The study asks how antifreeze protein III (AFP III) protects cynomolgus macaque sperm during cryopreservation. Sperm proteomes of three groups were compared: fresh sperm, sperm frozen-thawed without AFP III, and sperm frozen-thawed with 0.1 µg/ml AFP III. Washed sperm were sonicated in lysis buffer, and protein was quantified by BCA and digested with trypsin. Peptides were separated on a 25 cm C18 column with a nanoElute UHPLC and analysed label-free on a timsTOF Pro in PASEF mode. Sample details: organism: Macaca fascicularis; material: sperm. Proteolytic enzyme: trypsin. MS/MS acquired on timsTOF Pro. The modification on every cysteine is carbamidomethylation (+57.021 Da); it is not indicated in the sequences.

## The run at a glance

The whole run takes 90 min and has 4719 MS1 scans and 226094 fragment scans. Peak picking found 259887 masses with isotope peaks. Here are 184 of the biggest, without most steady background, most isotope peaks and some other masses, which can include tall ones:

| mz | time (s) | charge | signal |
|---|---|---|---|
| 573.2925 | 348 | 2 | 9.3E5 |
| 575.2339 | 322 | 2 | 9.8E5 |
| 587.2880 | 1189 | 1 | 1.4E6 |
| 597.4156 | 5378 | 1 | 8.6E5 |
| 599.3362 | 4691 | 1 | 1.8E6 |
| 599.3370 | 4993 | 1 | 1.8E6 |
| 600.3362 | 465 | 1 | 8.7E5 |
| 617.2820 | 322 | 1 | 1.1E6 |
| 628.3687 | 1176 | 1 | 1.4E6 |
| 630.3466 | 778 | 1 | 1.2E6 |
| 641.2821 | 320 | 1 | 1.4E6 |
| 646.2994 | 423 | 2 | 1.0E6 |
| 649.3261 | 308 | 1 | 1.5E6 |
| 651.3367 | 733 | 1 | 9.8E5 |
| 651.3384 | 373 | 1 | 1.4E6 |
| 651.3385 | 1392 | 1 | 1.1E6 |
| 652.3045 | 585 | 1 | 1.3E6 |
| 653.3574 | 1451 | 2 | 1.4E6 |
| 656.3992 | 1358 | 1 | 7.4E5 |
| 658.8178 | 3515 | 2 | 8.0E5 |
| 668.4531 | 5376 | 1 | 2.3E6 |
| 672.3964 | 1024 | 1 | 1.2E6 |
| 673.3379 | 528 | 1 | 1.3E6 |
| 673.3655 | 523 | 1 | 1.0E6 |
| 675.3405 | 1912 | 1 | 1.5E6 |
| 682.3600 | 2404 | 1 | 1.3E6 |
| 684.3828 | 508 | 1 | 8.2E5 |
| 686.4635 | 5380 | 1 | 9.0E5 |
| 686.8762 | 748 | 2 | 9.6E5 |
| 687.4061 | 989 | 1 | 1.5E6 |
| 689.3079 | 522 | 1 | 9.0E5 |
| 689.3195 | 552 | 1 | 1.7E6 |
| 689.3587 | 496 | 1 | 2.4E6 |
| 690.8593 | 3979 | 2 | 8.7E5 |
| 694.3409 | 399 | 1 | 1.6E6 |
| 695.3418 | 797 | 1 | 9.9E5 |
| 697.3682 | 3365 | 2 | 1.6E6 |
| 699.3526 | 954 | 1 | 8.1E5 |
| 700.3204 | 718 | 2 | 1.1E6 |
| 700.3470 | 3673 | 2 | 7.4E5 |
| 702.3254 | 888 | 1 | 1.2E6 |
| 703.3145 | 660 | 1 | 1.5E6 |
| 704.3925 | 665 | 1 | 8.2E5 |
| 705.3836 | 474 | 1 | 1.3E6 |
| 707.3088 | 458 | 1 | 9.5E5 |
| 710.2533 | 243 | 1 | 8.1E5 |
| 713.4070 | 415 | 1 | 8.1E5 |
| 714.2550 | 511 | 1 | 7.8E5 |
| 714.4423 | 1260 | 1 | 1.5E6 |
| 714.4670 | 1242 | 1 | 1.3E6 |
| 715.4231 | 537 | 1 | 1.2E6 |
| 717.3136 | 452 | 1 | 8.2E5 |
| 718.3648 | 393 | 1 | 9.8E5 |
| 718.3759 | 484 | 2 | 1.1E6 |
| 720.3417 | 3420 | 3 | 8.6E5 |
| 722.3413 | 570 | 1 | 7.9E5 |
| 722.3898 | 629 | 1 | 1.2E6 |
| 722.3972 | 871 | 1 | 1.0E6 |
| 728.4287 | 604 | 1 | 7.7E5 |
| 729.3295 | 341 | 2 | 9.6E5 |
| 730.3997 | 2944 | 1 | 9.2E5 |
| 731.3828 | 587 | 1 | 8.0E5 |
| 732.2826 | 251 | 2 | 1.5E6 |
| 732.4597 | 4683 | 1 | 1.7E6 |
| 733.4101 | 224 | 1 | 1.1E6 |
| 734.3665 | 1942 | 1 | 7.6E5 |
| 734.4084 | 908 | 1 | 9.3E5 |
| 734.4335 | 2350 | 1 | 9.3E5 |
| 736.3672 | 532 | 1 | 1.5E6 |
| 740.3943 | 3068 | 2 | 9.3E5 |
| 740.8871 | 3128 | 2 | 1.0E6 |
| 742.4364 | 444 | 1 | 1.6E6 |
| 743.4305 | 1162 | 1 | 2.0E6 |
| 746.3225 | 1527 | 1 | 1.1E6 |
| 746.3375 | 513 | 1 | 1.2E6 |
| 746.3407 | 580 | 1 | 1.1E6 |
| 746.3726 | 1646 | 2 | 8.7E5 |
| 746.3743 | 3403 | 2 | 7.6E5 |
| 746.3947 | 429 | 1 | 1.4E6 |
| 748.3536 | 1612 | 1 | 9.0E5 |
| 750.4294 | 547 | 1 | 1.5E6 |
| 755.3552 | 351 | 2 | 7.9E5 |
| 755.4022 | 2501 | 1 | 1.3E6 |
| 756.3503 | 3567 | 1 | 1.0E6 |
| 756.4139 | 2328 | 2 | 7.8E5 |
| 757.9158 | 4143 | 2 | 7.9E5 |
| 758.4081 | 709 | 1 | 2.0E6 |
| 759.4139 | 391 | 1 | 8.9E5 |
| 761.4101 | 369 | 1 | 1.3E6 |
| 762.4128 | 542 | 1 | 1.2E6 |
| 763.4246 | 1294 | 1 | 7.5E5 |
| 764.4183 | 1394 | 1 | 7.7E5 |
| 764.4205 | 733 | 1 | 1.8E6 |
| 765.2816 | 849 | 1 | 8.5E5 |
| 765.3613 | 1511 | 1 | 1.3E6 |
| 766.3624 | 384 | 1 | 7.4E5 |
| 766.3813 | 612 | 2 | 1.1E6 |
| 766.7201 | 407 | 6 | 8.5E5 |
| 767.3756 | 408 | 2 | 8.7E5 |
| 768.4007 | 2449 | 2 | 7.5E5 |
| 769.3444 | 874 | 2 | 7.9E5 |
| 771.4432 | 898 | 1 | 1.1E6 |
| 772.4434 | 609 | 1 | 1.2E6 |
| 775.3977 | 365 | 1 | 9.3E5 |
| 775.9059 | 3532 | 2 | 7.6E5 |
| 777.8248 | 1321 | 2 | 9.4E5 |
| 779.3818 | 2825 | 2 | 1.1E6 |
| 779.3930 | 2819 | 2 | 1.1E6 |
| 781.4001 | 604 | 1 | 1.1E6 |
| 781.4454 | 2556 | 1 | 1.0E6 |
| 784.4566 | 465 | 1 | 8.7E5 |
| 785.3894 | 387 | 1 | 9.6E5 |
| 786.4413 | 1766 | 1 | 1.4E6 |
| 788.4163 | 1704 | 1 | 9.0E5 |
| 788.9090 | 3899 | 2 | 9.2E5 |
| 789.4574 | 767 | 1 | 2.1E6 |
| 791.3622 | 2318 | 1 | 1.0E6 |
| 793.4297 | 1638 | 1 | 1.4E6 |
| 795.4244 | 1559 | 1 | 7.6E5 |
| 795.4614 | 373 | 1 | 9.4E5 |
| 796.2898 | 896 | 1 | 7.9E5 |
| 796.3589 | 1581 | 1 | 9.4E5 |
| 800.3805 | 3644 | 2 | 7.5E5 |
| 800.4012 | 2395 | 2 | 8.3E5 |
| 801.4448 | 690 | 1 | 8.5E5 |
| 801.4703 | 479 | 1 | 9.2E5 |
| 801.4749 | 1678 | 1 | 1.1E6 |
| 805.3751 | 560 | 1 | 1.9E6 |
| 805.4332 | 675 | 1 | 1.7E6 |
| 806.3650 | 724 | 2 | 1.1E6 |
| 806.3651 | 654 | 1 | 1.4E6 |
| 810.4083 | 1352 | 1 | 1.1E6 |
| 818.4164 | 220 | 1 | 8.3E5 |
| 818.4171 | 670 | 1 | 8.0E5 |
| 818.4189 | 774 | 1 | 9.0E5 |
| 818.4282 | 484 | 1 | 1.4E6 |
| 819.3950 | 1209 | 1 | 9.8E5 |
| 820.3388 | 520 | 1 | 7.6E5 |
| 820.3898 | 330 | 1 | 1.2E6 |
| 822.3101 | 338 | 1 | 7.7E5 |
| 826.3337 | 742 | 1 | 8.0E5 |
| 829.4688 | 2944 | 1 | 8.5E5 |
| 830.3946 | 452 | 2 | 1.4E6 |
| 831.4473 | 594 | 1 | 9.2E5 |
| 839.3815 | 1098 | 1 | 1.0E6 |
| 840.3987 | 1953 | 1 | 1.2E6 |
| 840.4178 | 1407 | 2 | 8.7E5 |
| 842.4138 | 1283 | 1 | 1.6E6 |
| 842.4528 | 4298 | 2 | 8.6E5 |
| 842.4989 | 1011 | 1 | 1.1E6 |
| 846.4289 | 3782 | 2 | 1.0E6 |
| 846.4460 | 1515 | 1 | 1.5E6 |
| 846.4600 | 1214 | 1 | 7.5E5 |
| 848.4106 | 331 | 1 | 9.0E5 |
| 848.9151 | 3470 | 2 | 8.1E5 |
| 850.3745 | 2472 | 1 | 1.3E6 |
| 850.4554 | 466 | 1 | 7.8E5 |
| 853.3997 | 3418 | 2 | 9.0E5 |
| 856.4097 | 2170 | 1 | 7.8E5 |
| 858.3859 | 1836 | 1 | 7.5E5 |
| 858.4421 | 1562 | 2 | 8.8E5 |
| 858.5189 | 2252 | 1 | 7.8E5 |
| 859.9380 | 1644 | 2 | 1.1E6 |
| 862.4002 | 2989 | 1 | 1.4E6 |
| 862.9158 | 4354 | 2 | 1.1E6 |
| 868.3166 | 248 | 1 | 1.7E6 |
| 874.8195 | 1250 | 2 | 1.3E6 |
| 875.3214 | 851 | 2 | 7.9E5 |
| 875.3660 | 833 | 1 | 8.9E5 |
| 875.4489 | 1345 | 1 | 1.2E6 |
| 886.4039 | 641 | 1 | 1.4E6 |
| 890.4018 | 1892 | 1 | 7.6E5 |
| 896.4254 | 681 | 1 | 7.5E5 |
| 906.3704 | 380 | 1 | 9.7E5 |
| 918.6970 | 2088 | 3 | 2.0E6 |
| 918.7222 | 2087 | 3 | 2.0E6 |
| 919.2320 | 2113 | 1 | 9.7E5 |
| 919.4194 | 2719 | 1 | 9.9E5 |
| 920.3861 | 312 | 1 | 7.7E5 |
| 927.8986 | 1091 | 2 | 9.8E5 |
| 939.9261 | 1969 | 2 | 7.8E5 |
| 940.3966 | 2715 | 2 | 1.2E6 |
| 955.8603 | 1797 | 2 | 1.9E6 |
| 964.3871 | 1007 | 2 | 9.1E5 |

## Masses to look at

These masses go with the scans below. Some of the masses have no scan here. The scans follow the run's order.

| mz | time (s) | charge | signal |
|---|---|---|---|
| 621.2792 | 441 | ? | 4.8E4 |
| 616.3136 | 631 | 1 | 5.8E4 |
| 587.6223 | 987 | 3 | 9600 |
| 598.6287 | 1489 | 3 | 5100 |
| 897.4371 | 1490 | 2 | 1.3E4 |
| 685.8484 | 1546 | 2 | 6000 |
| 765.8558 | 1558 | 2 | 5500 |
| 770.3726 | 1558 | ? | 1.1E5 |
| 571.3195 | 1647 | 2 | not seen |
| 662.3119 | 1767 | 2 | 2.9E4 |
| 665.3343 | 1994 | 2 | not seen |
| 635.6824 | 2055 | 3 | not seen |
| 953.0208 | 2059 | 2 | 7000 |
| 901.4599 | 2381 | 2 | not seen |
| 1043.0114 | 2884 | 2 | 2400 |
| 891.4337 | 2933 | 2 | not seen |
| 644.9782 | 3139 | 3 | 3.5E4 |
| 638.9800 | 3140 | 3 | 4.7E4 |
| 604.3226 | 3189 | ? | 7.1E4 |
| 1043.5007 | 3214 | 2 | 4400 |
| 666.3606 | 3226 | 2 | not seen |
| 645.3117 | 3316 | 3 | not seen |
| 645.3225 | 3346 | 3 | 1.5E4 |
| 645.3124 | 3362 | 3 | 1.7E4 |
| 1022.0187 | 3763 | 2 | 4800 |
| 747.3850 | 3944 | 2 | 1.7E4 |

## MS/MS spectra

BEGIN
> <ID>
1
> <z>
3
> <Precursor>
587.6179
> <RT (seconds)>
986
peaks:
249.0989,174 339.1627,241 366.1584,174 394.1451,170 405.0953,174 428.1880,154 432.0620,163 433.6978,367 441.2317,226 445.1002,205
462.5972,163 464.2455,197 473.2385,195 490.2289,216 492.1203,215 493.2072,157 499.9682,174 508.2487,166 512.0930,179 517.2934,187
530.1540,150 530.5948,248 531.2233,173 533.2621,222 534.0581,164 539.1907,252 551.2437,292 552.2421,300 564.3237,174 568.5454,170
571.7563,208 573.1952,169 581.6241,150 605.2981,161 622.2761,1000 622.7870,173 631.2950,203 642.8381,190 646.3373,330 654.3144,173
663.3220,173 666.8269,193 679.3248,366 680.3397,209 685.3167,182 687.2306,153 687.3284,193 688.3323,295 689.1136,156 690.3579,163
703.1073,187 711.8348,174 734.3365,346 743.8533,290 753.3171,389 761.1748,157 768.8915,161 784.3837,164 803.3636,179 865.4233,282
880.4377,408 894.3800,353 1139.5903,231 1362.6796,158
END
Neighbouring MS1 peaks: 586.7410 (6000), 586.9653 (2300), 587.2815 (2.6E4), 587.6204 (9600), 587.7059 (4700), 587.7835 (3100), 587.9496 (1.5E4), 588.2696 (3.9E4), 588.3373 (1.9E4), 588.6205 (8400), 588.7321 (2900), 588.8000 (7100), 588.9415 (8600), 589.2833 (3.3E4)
Best match: QD[Dehydrated]LPDAMKPHEIQEK, probability 0.70; else QDLPD[Dehydrated]AMKPHEIQEK, probability 0.15
Ions assigned (best match): 622.2761 [b_6], 880.4377 [y_7], 753.3171 [b_7], 679.3248 [b_12²⁺], 734.3365 [internal PHEIQE], 646.3373 [y_5], 551.2437 [b_5], 339.1627 [b_3], 1139.5903 [y_9], 517.2934 [y_4], 622.7870 [b_11²⁺], 654.3144 [y_11-H2O²⁺], 663.3220 [y_11²⁺], 508.2487 [internal HEIQ], 605.2981 [internal PHEIQ], 581.6241 [p-H2O³⁺]

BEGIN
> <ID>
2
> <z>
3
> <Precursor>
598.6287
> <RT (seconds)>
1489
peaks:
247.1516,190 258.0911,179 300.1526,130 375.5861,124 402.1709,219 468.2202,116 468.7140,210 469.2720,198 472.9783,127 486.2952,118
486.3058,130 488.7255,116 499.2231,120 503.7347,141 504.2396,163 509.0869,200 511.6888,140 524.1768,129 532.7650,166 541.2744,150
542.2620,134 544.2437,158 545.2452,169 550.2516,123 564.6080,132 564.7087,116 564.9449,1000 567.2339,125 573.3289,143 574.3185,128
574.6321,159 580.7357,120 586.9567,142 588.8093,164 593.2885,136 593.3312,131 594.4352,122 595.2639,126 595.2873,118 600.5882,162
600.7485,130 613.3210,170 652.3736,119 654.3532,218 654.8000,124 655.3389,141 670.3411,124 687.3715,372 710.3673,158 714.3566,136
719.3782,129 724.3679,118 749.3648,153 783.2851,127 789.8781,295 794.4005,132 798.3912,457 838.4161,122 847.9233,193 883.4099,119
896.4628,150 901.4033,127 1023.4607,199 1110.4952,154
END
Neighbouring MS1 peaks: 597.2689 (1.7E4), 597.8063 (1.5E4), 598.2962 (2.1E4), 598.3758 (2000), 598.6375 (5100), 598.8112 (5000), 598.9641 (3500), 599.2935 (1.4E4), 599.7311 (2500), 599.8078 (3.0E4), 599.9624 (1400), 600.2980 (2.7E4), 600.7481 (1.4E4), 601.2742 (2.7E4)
Best match: TPCQLLADHANSPNKK, probability 0.70
Ions assigned: 798.3912 [y_14²⁺], 687.3715 [y_6], 789.8781 [y_14-NH3²⁺], 654.3532 [y_12²⁺], 469.2720 [y_4-NH3], 532.7650 [y_10-NH3²⁺], 588.8093 [y_11-H2O²⁺], 541.2744 [y_10²⁺], 573.3289 [y_5], 300.1526 [internal LAD], 486.3058 [y_4], 654.8000 [b_12²⁺], 670.3411 [y_6-NH3], 838.4161 [y_15-NH3²⁺]

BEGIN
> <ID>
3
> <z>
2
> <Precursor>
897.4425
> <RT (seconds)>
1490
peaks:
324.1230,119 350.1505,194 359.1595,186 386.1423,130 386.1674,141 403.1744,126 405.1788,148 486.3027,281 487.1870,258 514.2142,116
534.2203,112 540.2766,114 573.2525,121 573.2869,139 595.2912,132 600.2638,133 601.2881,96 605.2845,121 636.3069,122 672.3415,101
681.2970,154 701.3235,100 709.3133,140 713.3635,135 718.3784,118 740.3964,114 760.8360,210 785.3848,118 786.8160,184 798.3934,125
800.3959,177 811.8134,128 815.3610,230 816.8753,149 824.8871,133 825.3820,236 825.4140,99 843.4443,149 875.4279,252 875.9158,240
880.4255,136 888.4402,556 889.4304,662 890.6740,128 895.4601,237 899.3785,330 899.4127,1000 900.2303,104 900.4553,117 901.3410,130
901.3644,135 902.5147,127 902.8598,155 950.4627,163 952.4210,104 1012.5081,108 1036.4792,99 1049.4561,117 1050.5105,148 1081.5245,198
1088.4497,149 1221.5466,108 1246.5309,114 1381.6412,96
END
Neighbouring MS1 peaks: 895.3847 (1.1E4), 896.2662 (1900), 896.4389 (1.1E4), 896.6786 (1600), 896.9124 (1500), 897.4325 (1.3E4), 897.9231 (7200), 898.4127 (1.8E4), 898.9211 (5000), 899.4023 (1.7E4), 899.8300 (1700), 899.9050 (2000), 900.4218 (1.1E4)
Best match: TPCQLLADHANSPNKK, probability 0.85
Ions assigned: 899.4127 [b_8], 888.4402 [p-H2O²⁺], 486.3027 [y_4], 487.1870 [b_4], 895.4601 [y_8], 1081.5245 [y_10], 713.3635 [b_6], 600.2638 [b_5], 386.1423 [internal PCQ], 798.3934 [y_14²⁺], 718.3784 [y_13²⁺], 740.3964 [y_7-H2O], 1221.5466 [b_11], 1036.4792 [b_9]

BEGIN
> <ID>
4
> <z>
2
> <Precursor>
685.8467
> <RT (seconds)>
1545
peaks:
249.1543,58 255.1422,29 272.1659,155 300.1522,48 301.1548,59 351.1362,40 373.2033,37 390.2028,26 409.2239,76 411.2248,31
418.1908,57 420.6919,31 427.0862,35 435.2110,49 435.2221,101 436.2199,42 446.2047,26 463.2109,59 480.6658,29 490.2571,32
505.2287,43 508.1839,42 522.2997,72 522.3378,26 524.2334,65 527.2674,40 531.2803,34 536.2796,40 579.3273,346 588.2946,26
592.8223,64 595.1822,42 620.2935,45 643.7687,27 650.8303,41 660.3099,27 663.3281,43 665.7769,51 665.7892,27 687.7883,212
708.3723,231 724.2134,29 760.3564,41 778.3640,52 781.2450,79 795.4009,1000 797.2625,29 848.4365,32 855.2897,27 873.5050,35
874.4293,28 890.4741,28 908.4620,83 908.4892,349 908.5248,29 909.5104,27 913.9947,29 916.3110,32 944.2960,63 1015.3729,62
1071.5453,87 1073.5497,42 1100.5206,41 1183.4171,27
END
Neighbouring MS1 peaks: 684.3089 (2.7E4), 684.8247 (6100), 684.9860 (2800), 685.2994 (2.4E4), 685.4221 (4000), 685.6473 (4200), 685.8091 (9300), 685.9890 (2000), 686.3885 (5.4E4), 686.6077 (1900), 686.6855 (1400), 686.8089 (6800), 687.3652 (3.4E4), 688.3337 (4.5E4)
Best match: ADLYISEGLHPR, probability 0.99
Ions assigned: 795.4009 [y_7], 908.4892 [y_8], 579.3273 [y_5], 708.3723 [y_6], 272.1659 [a_3], 435.2221 [a_4], 1071.5453 [y_9], 409.2239 [y_3], 522.2997 [y_4], 592.8223 [y_10²⁺], 463.2109 [b_4], 778.3640 [y_7-NH3], 300.1522 [b_3], 663.3281 [b_6], 527.2674 [y_9-H2O²⁺], 536.2796 [y_9²⁺], 255.1422 [y_2-NH3], 890.4741 [y_8-H2O]

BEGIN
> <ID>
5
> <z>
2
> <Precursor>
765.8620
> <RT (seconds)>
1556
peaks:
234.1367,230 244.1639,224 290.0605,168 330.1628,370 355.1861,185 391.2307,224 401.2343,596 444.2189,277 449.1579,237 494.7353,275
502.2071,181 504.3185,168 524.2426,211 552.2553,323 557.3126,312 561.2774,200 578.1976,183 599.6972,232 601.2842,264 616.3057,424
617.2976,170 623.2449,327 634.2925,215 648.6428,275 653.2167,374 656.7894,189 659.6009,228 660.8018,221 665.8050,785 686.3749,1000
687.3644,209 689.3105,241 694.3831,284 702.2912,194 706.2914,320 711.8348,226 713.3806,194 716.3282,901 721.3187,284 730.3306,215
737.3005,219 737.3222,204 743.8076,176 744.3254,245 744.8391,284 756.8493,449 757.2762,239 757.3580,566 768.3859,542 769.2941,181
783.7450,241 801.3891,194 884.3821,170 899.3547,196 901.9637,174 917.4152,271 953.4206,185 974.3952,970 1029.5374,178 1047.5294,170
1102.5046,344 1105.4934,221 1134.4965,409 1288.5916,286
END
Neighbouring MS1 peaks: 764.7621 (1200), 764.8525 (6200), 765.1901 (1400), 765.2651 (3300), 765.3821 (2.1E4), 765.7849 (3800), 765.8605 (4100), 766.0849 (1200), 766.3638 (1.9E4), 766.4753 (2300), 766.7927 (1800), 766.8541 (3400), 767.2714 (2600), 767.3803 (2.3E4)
Best match: VTEVKEDDAFYSK, probability 0.99
Ions assigned: 974.3952 [y_8], 716.3282 [y_12²⁺], 665.8050 [y_11²⁺], 757.3580 [p-NH3²⁺], 756.8493 [p-H2O²⁺], 330.1628 [b_3], 1102.5046 [y_9], 601.2842 [y_10²⁺], 730.3306 [y_6], 801.3891 [b_7]

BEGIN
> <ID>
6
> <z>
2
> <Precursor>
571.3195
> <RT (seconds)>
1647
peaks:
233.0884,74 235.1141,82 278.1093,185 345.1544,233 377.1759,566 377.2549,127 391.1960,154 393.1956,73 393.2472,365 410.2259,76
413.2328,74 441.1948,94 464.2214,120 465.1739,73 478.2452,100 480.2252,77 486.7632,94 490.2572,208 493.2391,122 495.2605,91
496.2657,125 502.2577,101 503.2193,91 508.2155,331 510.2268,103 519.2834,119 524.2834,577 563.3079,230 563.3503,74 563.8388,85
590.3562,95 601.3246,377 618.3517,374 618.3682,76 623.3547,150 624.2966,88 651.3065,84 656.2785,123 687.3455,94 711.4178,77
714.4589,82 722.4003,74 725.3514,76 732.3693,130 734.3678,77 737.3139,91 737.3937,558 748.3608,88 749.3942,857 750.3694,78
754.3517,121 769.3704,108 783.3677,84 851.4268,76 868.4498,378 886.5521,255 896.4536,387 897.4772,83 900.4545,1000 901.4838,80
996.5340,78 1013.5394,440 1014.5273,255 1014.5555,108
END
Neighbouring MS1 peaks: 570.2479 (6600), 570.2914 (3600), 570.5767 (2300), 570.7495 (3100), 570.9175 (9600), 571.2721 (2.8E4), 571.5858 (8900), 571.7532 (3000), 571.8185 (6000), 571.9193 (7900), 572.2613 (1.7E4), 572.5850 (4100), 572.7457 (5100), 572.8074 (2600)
Best match: KLYNVMFVK, probability 0.99
Ions assigned: 900.4545 [y_7], 749.3942 [b_6], 524.2834 [y_4], 377.1759 [internal YNV], 737.3937 [y_6], 1013.5394 [y_8], 896.4536 [b_7], 601.3246 [b_5-NH3], 393.2472 [y_3], 508.2155 [internal YNVM], 345.1544 [internal NVM], 490.2572 [internal LYNV], 278.1093 [internal YN], 391.1960 [internal LYN], 623.3547 [y_5], 732.3693 [b_6-NH3], 377.2549 [a_3], 519.2834 [b_4], 502.2577 [b_4-NH3], 590.3562 [a_5], 618.3682 [b_5]

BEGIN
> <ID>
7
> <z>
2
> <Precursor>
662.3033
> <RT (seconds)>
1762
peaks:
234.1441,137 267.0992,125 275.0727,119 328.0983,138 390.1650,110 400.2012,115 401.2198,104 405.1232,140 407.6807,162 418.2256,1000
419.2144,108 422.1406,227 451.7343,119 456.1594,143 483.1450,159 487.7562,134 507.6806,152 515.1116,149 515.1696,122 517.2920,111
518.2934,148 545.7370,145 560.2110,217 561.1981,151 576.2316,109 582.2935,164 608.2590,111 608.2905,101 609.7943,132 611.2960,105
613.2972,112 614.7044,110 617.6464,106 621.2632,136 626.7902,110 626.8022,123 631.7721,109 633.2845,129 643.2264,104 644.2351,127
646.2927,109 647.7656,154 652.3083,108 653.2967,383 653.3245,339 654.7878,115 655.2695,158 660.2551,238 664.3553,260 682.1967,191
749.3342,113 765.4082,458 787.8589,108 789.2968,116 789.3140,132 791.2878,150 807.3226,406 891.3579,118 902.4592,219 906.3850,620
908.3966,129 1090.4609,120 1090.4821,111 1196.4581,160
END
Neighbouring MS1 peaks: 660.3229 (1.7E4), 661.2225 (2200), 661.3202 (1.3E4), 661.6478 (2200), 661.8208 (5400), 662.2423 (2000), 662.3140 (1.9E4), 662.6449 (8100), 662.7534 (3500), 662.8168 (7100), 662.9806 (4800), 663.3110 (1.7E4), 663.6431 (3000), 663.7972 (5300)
Best match: CNFHTFVPSSK, probability 0.99
Ions assigned: 418.2256 [y_4], 906.3850 [b_7], 765.4082 [y_7], 807.3226 [b_6], 653.2967 [p-H2O²⁺], 664.3553 [y_6], 660.2551 [b_5], 422.1406 [b_3], 902.4592 [y_8], 582.2935 [y_10²⁺], 545.7370 [b_9²⁺], 405.1232 [b_3-NH3], 234.1441 [y_2], 789.3140 [b_6-H2O], 451.7343 [y_8²⁺], 517.2920 [y_5], 1090.4821 [b_9], 643.2264 [b_5-NH3]

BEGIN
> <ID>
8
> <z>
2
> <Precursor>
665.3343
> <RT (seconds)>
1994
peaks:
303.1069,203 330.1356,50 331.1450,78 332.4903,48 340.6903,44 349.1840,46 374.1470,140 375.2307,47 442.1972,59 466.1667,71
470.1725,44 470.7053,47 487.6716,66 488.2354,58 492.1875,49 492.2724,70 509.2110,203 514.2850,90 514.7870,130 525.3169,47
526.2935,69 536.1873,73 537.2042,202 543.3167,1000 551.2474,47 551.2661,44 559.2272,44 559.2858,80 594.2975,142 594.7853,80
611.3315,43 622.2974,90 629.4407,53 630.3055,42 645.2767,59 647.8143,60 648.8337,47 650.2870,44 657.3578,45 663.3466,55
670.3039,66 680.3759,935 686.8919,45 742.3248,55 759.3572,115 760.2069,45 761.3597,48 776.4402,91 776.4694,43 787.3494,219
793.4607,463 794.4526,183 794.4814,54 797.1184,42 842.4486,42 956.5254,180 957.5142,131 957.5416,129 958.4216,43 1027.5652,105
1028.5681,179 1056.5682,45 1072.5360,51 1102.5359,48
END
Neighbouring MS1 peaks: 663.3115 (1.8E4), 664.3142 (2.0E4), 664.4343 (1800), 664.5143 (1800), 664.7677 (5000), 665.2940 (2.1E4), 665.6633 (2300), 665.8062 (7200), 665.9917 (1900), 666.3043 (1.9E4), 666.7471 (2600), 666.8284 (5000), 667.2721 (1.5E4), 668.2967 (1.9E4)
Best match: AACAYLHPALSR, probability 0.99
Ions assigned: 543.3167 [y_5], 680.3759 [y_6], 793.4607 [y_7], 787.3494 [b_7], 509.2110 [a_5], 303.1069 [b_3], 537.2042 [b_5], 956.5254 [y_8], 594.2975 [y_10²⁺], 374.1470 [b_4], 759.3572 [a_7], 1027.5652 [y_9], 776.4402 [y_7-NH3], 514.2850 [y_9²⁺], 622.2974 [a_6], 526.2935 [y_5-NH3], 663.3466 [y_6-NH3], 525.3169 [y_5-H2O], 375.2307 [y_3], 340.6903 [y_6²⁺], 650.2870 [b_6]

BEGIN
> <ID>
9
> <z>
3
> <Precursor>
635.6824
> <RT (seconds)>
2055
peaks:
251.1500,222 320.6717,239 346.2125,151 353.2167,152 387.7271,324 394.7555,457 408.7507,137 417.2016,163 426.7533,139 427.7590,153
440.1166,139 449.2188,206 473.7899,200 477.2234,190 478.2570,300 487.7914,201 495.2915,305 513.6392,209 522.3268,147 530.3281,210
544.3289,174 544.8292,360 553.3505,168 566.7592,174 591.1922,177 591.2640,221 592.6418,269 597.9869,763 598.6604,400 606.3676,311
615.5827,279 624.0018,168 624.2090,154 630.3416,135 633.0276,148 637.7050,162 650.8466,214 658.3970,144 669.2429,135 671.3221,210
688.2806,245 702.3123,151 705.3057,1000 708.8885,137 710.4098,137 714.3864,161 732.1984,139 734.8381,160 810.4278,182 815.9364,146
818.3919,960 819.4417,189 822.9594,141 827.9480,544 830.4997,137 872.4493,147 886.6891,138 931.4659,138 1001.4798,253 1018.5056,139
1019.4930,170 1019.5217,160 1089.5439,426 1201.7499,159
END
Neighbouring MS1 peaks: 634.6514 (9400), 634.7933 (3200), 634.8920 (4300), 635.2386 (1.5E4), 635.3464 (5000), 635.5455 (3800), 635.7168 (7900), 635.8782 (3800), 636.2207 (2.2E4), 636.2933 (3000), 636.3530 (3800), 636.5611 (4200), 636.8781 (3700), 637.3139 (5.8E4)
Best match: LHGGLKPLASLLNNTDNK, probability 0.99
Ions assigned: 705.3057 [y_6], 818.3919 [y_7], 597.9869 [y_17³⁺], 827.9480 [y_16²⁺], 1089.5439 [y_10], 606.3676 [b_6], 1001.4798 [y_9-NH3], 688.2806 [y_6-NH3], 251.1500 [b_2], 591.2640 [y_5], 487.7914 [b_10²⁺], 477.2234 [y_4], 819.4417 [y_16-NH3²⁺], 544.3289 [b_11²⁺], 714.3864 [y_13²⁺], 822.9594 [b_16²⁺], 1018.5056 [y_9], 931.4659 [y_8], 408.7507 [b_8²⁺]

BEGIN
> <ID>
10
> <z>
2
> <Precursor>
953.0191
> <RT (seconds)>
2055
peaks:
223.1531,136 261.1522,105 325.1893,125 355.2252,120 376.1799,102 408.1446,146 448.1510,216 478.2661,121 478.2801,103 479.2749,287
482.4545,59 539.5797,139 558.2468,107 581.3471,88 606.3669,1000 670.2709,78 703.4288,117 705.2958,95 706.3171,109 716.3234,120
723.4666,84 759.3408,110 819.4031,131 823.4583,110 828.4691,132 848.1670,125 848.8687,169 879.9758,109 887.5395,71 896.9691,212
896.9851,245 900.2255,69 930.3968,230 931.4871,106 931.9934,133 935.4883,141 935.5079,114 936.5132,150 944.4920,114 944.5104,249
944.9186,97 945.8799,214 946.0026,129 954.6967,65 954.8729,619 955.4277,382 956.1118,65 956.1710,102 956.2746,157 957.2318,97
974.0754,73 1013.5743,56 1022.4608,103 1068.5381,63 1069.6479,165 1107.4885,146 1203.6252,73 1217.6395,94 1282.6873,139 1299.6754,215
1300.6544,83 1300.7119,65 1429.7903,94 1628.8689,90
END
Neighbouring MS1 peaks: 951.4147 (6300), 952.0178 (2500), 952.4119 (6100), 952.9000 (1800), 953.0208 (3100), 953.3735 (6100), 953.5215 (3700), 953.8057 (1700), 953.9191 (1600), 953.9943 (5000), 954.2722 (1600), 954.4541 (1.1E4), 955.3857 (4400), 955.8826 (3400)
Best match: LHGGLKPLASLLNNTDNK, probability 0.90
Ions assigned: 606.3669 [b_6], 479.2749 [b_10-NH3²⁺], 944.5104 [p-NH3²⁺], 1299.6754 [y_12], 1069.6479 [b_11-H2O], 1282.6873 [y_12-NH3], 223.1531 [a_2], 703.4288 [b_7], 879.9758 [b_17²⁺], 931.4871 [y_8], 261.1522 [y_2], 478.2801 [b_5], 376.1799 [y_3], 887.5395 [b_9]

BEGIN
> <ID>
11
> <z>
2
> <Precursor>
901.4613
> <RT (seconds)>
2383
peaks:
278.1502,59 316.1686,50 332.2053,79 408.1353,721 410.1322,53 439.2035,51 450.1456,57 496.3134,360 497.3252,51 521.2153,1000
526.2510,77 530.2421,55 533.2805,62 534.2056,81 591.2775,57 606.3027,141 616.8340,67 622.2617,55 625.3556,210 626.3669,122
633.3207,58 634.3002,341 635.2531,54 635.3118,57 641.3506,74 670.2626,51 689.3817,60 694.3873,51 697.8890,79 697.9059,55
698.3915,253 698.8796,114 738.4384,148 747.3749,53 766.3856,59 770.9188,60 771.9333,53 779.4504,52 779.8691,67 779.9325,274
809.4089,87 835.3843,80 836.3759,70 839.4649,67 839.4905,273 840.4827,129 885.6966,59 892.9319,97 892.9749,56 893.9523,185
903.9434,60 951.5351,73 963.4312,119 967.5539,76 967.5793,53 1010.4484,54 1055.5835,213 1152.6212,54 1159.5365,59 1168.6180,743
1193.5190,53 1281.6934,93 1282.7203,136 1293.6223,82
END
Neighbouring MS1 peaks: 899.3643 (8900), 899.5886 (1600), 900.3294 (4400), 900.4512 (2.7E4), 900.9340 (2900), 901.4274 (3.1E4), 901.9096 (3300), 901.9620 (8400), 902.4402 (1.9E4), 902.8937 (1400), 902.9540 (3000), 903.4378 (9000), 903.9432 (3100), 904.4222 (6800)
Best match: DEYLINSQTIEHIVK, probability 0.99
Ions assigned: 521.2153 [b_4], 1168.6180 [y_10], 408.1353 [b_3], 496.3134 [y_4], 634.3002 [b_5], 839.4905 [y_7], 625.3556 [y_5], 738.4384 [y_6], 606.3027 [a_5], 963.4312 [b_8], 892.9319 [p-NH3²⁺], 1281.6934 [y_11], 835.3843 [b_7], 967.5539 [y_8], 641.3506 [y_11²⁺], 689.3817 [y_12-NH3²⁺], 770.9188 [y_13-NH3²⁺], 1159.5365 [b_10-H2O], 697.9059 [y_12²⁺], 779.4504 [y_13²⁺]

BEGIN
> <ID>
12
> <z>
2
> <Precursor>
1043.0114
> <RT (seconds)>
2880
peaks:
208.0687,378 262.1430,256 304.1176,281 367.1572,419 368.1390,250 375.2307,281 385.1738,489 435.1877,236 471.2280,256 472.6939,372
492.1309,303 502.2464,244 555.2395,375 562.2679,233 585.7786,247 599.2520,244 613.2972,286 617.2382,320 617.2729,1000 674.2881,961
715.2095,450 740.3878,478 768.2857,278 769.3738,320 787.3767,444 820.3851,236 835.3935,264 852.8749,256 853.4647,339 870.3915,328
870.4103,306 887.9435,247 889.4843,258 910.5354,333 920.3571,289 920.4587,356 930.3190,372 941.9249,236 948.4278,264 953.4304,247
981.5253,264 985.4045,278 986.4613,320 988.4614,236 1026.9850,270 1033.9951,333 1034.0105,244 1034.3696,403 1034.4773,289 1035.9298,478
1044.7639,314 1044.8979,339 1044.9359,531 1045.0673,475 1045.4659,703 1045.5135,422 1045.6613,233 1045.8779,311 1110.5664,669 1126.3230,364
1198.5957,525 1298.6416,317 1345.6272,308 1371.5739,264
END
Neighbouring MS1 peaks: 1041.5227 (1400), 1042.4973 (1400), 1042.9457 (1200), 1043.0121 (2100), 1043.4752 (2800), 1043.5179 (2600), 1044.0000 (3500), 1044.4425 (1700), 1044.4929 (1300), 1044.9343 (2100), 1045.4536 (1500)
Best match: LSDTAEGITSEQITYTLSR, probability 0.99
Ions assigned: 617.2729 [b_6], 674.2881 [b_7], 1110.5664 [y_9], 740.3878 [y_6], 787.3767 [b_8], 853.4647 [y_7], 769.3738 [b_8-H2O], 986.4613 [y_18²⁺], 1298.6416 [y_11], 1345.6272 [b_13], 870.4103 [b_9-H2O], 1034.4773 [p-NH3²⁺], 375.2307 [y_3], 981.5253 [y_8], 262.1430 [y_2], 599.2520 [b_6-H2O], 1034.0105 [p-H2O²⁺]

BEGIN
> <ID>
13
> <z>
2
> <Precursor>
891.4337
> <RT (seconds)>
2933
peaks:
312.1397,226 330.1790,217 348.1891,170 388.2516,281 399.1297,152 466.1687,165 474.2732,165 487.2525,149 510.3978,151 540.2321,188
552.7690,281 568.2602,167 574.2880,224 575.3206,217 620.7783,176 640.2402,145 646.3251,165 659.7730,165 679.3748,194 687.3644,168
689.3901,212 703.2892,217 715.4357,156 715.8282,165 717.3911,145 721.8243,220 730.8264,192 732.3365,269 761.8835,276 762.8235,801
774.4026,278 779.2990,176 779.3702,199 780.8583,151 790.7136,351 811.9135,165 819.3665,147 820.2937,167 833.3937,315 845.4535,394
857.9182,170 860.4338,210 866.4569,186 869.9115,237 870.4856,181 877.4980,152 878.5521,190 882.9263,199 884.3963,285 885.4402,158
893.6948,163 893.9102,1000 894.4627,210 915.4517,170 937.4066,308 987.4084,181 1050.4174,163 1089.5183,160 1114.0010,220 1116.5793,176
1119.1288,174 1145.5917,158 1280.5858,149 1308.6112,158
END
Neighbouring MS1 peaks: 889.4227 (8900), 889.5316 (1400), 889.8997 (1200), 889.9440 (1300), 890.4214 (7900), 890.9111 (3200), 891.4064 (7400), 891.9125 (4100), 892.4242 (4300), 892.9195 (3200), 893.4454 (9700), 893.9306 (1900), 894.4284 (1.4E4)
Best match: NLLYAACMAGQSDVIR, probability 0.90
Ions assigned: 845.4535 [y_8], 774.4026 [y_7], 575.3206 [b_5], 882.9263 [p-NH3²⁺], 487.2525 [b_4-NH3], 1280.5858 [b_12], 717.3911 [y_6]

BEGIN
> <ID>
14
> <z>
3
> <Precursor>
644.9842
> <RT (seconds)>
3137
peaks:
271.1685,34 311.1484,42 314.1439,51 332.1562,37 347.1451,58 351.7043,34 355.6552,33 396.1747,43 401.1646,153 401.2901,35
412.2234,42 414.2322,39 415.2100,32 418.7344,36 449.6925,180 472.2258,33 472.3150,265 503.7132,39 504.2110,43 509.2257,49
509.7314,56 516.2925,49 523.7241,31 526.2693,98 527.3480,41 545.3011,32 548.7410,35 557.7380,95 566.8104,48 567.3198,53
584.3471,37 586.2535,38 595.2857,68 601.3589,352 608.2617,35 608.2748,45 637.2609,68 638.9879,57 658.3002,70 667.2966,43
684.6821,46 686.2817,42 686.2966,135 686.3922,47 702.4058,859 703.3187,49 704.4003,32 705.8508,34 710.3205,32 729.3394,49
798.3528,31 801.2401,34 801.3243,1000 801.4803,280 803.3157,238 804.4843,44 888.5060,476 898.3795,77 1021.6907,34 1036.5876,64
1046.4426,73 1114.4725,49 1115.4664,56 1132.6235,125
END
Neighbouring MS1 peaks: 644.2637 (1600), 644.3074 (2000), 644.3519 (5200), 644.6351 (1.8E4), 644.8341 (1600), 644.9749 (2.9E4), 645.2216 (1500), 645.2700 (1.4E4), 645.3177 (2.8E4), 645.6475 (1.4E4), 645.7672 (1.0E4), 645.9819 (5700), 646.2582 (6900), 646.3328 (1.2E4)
Best match: RPSANCDPFSVTEALIR, probability 0.99
Ions assigned: 801.3243 [b_7], 702.4058 [y_6], 888.5060 [y_8], 601.3589 [y_5], 801.4803 [y_7], 472.3150 [y_4], 449.6925 [b_8²⁺], 401.1646 [b_7²⁺], 686.2966 [b_6], 1132.6235 [y_10], 526.2693 [b_5], 557.7380 [b_10-H2O²⁺], 898.3795 [b_8], 658.3002 [a_6], 638.9879 [p-H2O³⁺], 1115.4664 [b_10-NH3], 314.1439 [internal PFS-H2O], 1114.4725 [b_10-H2O], 566.8104 [y_10²⁺], 412.2234 [b_4], 332.1562 [internal PFS], 584.3471 [y_5-NH3], 401.2901 [y_3], 271.1685 [y_2-NH3], 351.7043 [y_6²⁺]

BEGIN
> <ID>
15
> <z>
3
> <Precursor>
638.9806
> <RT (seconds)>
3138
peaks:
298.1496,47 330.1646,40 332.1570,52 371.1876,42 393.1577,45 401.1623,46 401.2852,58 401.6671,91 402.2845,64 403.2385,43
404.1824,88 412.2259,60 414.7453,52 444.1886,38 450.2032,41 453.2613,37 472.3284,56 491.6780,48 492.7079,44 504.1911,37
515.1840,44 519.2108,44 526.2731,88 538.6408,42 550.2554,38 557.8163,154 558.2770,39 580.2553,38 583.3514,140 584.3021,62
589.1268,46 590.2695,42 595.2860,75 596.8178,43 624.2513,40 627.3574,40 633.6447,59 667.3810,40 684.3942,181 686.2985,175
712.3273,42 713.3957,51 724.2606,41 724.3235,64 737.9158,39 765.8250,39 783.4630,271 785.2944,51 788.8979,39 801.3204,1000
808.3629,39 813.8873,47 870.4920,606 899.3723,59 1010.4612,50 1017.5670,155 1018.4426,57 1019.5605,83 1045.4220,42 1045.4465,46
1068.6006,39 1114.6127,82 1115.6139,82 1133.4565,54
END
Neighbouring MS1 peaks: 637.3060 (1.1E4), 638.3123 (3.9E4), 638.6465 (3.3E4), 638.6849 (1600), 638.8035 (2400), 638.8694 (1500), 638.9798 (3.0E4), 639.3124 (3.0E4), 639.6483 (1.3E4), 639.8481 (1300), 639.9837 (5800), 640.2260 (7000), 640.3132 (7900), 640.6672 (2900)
Compared with scan 14, the neutral mass is about 18.01 Da lighter. Recurring here: that scan's b_4, b_5, b_6, b_7, b_7²⁺ and y_3. Moved by the same mass: scan 14's y_5 to 583.3514, y_6 to 684.3942, y_7 to 783.4630, y_8 to 870.4920, y_10 to 1114.6127.
Best match: RPSANCDPFSVTE[Dehydrated]ALIR, probability 0.70; else RPSANCDPFSVT[Dehydrated]EALIR, probability 0.20
Ions assigned (best match): 801.3204 [b_7], 870.4920 [y_8], 783.4630 [y_7], 684.3942 [y_6], 686.2985 [b_6], 1017.5670 [y_9], 557.8163 [y_10²⁺], 583.3514 [y_5], 526.2731 [b_5], 1115.6139 [y_10 13C], 1114.6127 [y_10], 412.2259 [b_4], 401.2852 [y_3], 472.3284 [y_4], 332.1570 [internal PFS], 1045.4465 [b_9], 401.1623 [b_7²⁺], 667.3810 [y_6-NH3]

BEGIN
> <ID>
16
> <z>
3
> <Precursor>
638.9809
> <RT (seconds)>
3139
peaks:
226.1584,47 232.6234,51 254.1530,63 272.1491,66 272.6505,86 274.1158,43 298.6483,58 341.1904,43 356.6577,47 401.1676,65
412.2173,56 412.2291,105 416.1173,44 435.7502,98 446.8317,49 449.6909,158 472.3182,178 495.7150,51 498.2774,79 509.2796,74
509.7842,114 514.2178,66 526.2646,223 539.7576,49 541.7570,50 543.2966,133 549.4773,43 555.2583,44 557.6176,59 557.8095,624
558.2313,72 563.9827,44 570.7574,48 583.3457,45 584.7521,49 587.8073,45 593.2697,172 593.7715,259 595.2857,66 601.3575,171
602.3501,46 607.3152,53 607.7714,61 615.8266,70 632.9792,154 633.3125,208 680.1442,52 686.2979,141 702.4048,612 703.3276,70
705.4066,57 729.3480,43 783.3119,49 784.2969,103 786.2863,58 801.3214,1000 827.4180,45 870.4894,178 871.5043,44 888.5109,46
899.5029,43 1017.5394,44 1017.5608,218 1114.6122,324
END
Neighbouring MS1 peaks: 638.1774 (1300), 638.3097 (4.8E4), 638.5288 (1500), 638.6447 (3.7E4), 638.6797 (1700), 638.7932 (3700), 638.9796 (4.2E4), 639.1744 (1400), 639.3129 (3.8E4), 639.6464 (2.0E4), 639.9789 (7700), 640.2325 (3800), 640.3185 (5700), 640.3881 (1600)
Relative to scan 14, this peptide measures about 18.01 Da lighter. Recurring here: scan 14's b_5, b_6, b_7, b_7²⁺, b_8²⁺, y_4, y_5 and y_6. Moved by the same mass, divided by the ion's charge: that scan's y_8 to 870.4894, y_10 to 1114.6122, y_10²⁺ to 557.8095.
Best match: RPSANCDPFS[Dehydrated]VTEALIR, probability 0.85
Ions assigned: 801.3214 [b_7], 557.8095 [y_10²⁺], 702.4048 [y_6], 1114.6122 [y_10], 526.2646 [b_5], 1017.5608 [y_9], 633.3125 [p-NH3³⁺], 472.3182 [y_4], 870.4894 [y_8], 601.3575 [y_5], 449.6909 [b_8²⁺], 632.9792 [p-H2O³⁺], 686.2979 [b_6], 412.2291 [b_4], 784.2969 [b_7-NH3], 435.7502 [y_8²⁺], 509.2796 [y_9²⁺], 514.2178 [b_9-H2O²⁺], 401.1676 [b_7²⁺], 783.3119 [b_7-H2O], 583.3457 [y_5-H2O], 341.1904 [b_3]

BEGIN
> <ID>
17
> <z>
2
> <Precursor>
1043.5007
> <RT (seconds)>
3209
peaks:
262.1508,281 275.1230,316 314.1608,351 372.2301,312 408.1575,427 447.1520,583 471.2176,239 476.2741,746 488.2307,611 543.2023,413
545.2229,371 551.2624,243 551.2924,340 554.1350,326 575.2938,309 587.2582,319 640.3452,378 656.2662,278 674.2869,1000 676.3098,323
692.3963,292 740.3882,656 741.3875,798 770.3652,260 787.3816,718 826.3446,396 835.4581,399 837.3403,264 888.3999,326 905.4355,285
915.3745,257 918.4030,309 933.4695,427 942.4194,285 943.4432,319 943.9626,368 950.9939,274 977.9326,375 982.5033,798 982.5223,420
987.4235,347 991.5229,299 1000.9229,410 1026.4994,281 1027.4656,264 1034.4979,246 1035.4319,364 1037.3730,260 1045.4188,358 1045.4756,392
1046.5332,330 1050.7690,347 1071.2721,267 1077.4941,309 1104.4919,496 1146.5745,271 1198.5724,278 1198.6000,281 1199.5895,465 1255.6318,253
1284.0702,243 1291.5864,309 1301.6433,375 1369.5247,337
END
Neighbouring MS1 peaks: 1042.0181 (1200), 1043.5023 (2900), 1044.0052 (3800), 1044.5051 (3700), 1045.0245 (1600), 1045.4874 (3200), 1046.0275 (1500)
Compared with scan 12, the neutral mass is about 0.98 Da heavier. The peaks in common include that scan's b_7, b_8, y_2 and y_6. Moved by the same mass: that scan's y_8 to 982.5223.
Best match: LSDTAEGITSEQ[Deamidated]ITYTLSR, probability 0.95
Ions assigned: 674.2869 [b_7], 476.2741 [y_4], 787.3816 [b_8], 740.3882 [y_6], 488.2307 [b_5], 1104.4919 [b_11], 982.5223 [y_8], 835.4581 [y_7-H2O], 943.4432 [y_17²⁺], 262.1508 [y_2], 1198.6000 [y_10], 1034.4979 [p-H2O²⁺]

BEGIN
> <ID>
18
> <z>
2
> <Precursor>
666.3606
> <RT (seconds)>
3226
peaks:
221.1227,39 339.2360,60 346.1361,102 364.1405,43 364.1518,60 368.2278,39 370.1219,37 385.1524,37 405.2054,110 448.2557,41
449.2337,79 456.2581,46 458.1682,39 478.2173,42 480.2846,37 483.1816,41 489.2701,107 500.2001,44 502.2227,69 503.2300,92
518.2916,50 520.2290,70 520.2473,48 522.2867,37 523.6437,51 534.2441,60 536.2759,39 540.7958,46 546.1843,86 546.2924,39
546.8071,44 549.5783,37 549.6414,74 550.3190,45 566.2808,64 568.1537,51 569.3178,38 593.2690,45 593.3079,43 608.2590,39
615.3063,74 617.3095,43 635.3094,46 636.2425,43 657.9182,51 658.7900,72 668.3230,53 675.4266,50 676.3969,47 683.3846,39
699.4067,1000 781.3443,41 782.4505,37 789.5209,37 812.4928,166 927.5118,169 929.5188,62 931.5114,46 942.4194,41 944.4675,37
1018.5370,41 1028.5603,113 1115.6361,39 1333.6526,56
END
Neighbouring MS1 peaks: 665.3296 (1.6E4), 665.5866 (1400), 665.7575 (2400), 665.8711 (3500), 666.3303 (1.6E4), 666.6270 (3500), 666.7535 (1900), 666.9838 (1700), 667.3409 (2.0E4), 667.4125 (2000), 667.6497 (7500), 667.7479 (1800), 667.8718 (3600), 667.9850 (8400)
Best match: GVFTDIPISNIR, probability 0.90
Ions assigned: 699.4067 [y_6], 927.5118 [y_8], 812.4928 [y_7], 1028.5603 [y_9], 405.2054 [b_4], 489.2701 [y_4], 615.3063 [b_6-H2O], 520.2290 [b_5], 502.2227 [b_5-H2O]

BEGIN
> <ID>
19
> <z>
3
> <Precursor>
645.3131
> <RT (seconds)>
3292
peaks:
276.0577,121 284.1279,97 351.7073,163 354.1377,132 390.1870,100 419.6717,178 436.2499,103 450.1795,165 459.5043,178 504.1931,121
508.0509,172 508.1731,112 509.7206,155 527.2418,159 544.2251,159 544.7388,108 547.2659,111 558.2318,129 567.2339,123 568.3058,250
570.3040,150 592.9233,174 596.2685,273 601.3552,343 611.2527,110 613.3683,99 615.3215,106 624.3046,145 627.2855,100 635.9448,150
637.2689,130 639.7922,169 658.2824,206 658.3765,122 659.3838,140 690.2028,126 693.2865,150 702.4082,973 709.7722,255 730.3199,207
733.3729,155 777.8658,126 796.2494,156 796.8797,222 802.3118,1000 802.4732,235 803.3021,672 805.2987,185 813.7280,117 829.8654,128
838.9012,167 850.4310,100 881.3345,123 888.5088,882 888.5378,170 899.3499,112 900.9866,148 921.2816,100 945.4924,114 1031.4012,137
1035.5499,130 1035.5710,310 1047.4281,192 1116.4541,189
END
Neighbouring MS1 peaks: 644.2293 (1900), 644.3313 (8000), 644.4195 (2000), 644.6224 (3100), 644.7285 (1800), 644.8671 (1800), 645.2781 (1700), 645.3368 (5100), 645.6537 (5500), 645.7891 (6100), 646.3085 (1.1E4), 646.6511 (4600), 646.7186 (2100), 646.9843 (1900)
Best match: RPSAN[Deamidated]CDPFSVTEALIR, probability 0.40
Ions assigned: 802.3118 [b_7], 702.4082 [y_6], 888.5088 [y_8], 601.3552 [y_5], 1035.5710 [y_9], 658.2824 [b_12-H2O²⁺], 1116.4541 [b_10-NH3], 450.1795 [b_8²⁺], 351.7073 [y_6²⁺], 527.2418 [b_5], 558.2318 [b_10-H2O²⁺], 567.2339 [b_10²⁺], 881.3345 [b_8-H2O], 899.3499 [b_8], 615.3215 [y_11-H2O²⁺], 436.2499 [y_8-NH3²⁺]

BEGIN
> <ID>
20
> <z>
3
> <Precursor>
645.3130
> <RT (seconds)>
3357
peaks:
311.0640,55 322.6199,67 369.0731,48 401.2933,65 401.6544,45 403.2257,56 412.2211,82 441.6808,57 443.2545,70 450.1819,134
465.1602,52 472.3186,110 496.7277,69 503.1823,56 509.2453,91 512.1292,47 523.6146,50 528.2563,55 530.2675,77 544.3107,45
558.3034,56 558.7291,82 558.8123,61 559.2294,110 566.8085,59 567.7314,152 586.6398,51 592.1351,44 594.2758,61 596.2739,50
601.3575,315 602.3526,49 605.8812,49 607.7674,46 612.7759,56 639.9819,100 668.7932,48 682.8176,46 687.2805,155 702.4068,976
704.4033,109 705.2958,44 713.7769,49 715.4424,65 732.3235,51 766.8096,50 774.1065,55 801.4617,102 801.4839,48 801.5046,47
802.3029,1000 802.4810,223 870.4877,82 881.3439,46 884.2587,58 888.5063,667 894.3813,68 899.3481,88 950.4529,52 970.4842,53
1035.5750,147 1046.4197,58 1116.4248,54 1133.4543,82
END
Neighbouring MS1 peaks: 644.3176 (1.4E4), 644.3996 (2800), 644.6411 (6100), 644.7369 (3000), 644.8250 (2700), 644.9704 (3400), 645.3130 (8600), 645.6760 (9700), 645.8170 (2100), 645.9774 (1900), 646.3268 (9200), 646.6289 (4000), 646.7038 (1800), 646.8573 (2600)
Compared with scan 14, this peptide measures about 0.99 Da heavier. Shared peaks include scan 14's b_4, y_4, y_5, y_6, y_7, y_8 and y_10²⁺. Moved by the same mass, divided by the ion's charge: scan 14's b_6 to 687.2805, b_7 to 802.3029, b_7²⁺ to 401.6544, b_8 to 899.3481, b_8²⁺ to 450.1819.
Best match: RPSAN[Deamidated]CDPFSVTEALIR, probability 0.90
Ions assigned: 802.3029 [b_7], 702.4068 [y_6], 888.5063 [y_8], 601.3575 [y_5], 687.2805 [b_6], 1035.5750 [y_9], 450.1819 [b_8²⁺], 472.3186 [y_4], 559.2294 [b_10-NH3²⁺ 13C], 509.2453 [b_5-H2O], 899.3481 [b_8], 558.7291 [b_10-NH3²⁺], 1133.4543 [b_10], 412.2211 [b_4], 870.4877 [y_8-H2O], 566.8085 [y_10²⁺], 1046.4197 [b_9], 558.3034 [y_10-NH3²⁺], 1116.4248 [b_10-NH3], 801.4839 [y_7], 881.3439 [b_8-H2O], 607.7674 [b_11-H2O²⁺], 401.6544 [b_7²⁺]

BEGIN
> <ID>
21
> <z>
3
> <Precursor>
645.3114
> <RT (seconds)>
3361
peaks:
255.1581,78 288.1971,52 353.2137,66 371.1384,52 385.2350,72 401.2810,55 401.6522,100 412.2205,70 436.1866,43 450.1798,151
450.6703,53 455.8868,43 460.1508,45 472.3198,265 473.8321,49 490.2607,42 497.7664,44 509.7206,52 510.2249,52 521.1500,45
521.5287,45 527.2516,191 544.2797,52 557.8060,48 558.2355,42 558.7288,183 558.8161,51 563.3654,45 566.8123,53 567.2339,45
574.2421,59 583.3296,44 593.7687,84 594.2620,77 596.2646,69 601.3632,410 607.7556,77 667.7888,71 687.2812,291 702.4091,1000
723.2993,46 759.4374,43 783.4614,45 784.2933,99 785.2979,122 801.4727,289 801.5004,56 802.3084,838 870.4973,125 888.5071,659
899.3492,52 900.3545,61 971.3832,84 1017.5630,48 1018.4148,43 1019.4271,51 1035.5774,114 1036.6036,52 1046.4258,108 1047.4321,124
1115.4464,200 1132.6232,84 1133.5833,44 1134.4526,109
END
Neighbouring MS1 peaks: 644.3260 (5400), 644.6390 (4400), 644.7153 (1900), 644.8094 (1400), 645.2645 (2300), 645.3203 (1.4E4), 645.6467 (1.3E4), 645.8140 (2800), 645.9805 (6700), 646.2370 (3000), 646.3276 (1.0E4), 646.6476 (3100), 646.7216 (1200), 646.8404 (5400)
Same precursor as scan 20 and at about the same time. The peaks in common include scan 20's b_9, y_4, y_5, y_6, y_7, y_8, y_9 and y_10²⁺.
Best match: RPSAN[Deamidated]CDPFSVTEALIR, probability 0.95
Ions assigned: 702.4091 [y_6], 802.3084 [b_7], 888.5071 [y_8], 601.3632 [y_5], 687.2812 [b_6], 801.4727 [y_7], 472.3198 [y_4], 1115.4464 [b_10-H2O], 527.2516 [b_5], 450.1798 [b_8²⁺], 870.4973 [y_8-H2O], 1047.4321 [b_9 13C], 1035.5774 [y_9], 1046.4258 [b_9], 401.6522 [b_7²⁺], 784.2933 [b_7-H2O], 1132.6232 [y_10], 607.7556 [b_11-H2O²⁺], 412.2205 [b_4], 401.2810 [y_3], 566.8123 [y_10²⁺], 899.3492 [b_8], 288.1971 [y_2], 510.2249 [b_5-NH3], 557.8060 [y_10-H2O²⁺], 1017.5630 [y_9-H2O], 723.2993 [b_13-NH3²⁺], 567.2339 [b_10²⁺], 783.4614 [y_7-H2O], 558.2355 [b_10-H2O²⁺]

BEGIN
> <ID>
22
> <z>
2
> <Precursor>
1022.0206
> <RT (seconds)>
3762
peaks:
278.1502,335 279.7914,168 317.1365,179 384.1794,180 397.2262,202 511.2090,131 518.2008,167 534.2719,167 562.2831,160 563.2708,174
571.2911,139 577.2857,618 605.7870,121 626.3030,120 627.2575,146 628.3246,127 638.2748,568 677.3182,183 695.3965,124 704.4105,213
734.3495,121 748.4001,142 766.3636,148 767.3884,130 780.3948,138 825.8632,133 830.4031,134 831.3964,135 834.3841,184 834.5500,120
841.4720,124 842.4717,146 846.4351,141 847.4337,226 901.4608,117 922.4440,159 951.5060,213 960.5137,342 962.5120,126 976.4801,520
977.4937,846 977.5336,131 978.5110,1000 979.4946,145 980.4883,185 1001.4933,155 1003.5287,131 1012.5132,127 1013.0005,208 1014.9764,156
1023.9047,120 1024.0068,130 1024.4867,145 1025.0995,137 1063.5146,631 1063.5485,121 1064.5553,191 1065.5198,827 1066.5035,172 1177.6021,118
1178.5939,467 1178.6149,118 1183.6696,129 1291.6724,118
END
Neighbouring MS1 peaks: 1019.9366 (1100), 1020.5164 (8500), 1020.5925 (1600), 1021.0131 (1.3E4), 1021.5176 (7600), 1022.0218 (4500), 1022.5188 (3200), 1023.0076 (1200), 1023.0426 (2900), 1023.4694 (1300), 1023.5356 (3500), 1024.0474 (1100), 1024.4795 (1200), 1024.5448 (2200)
Best match: unidentified

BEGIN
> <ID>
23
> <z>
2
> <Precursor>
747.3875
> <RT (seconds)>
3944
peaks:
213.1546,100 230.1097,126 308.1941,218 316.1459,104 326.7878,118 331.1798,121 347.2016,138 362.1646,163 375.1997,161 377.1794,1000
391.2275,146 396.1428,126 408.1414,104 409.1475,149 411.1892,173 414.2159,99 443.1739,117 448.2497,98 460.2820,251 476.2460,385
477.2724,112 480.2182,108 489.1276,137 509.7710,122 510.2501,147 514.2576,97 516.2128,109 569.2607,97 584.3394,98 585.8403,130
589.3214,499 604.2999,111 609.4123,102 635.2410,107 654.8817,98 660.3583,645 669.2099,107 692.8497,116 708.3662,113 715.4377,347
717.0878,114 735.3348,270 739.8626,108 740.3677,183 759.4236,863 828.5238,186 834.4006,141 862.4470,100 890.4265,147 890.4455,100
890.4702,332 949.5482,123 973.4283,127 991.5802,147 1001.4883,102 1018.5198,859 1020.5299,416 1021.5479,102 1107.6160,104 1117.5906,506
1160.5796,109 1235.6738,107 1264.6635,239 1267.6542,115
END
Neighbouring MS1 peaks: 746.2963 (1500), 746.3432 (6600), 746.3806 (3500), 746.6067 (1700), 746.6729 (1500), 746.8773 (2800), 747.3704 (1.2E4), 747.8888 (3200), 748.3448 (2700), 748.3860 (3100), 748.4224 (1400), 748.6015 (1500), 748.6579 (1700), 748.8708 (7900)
Best match: TQFVQMVAELATR, probability 0.99
Ions assigned: 377.1794 [b_3], 759.4236 [y_7], 1018.5198 [y_9], 660.3583 [y_6], 1117.5906 [y_10], 589.3214 [y_5], 476.2460 [b_4], 890.4702 [y_8], 735.3348 [b_6], 460.2820 [y_4], 1264.6635 [y_11], 375.1997 [internal QFV], 834.4006 [b_7], 347.2016 [y_3], 230.1097 [b_2], 509.7710 [y_9²⁺], 604.2999 [b_5], 1001.4883 [y_9-NH3], 448.2497 [a_4]

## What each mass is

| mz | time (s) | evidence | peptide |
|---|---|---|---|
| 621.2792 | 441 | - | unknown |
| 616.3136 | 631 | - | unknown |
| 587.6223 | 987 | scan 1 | QD[Dehydrated]LPDAMKPHEIQEK (site uncertain) |
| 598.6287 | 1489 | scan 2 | TPCQLLADHANSPNKK (uncertain) |
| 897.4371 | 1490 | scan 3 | TPCQLLADHANSPNKK |
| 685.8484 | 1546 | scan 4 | ADLYISEGLHPR |
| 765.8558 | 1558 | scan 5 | VTEVKEDDAFYSK |
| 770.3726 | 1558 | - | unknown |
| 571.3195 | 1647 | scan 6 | KLYNVMFVK |
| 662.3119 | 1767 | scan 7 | CNFHTFVPSSK |
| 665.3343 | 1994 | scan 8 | AACAYLHPALSR |
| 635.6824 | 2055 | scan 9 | LHGGLKPLASLLNNTDNK |
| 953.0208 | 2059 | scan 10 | LHGGLKPLASLLNNTDNK |
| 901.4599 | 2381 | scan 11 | DEYLINSQTIEHIVK |
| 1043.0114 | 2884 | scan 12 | LSDTAEGITSEQITYTLSR |
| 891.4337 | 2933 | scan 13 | NLLYAACMAGQSDVIR |
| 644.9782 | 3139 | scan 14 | RPSANCDPFSVTEALIR |
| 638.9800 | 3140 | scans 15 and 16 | RPSANCDPFS[Dehydrated]VTEALIR |
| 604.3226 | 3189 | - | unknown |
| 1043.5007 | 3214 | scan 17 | LSDTAEGITSEQ[Deamidated]ITYTLSR |
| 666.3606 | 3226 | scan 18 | GVFTDIPISNIR |
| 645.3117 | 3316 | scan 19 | RPSAN[Deamidated]CDPFSVTEALIR (only a guess) |
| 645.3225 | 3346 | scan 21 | RPSAN[Deamidated]CDPFSVTEALIR |
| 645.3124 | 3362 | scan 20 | RPSAN[Deamidated]CDPFSVTEALIR |
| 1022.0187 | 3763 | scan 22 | unknown |
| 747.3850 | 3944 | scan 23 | TQFVQMVAELATR |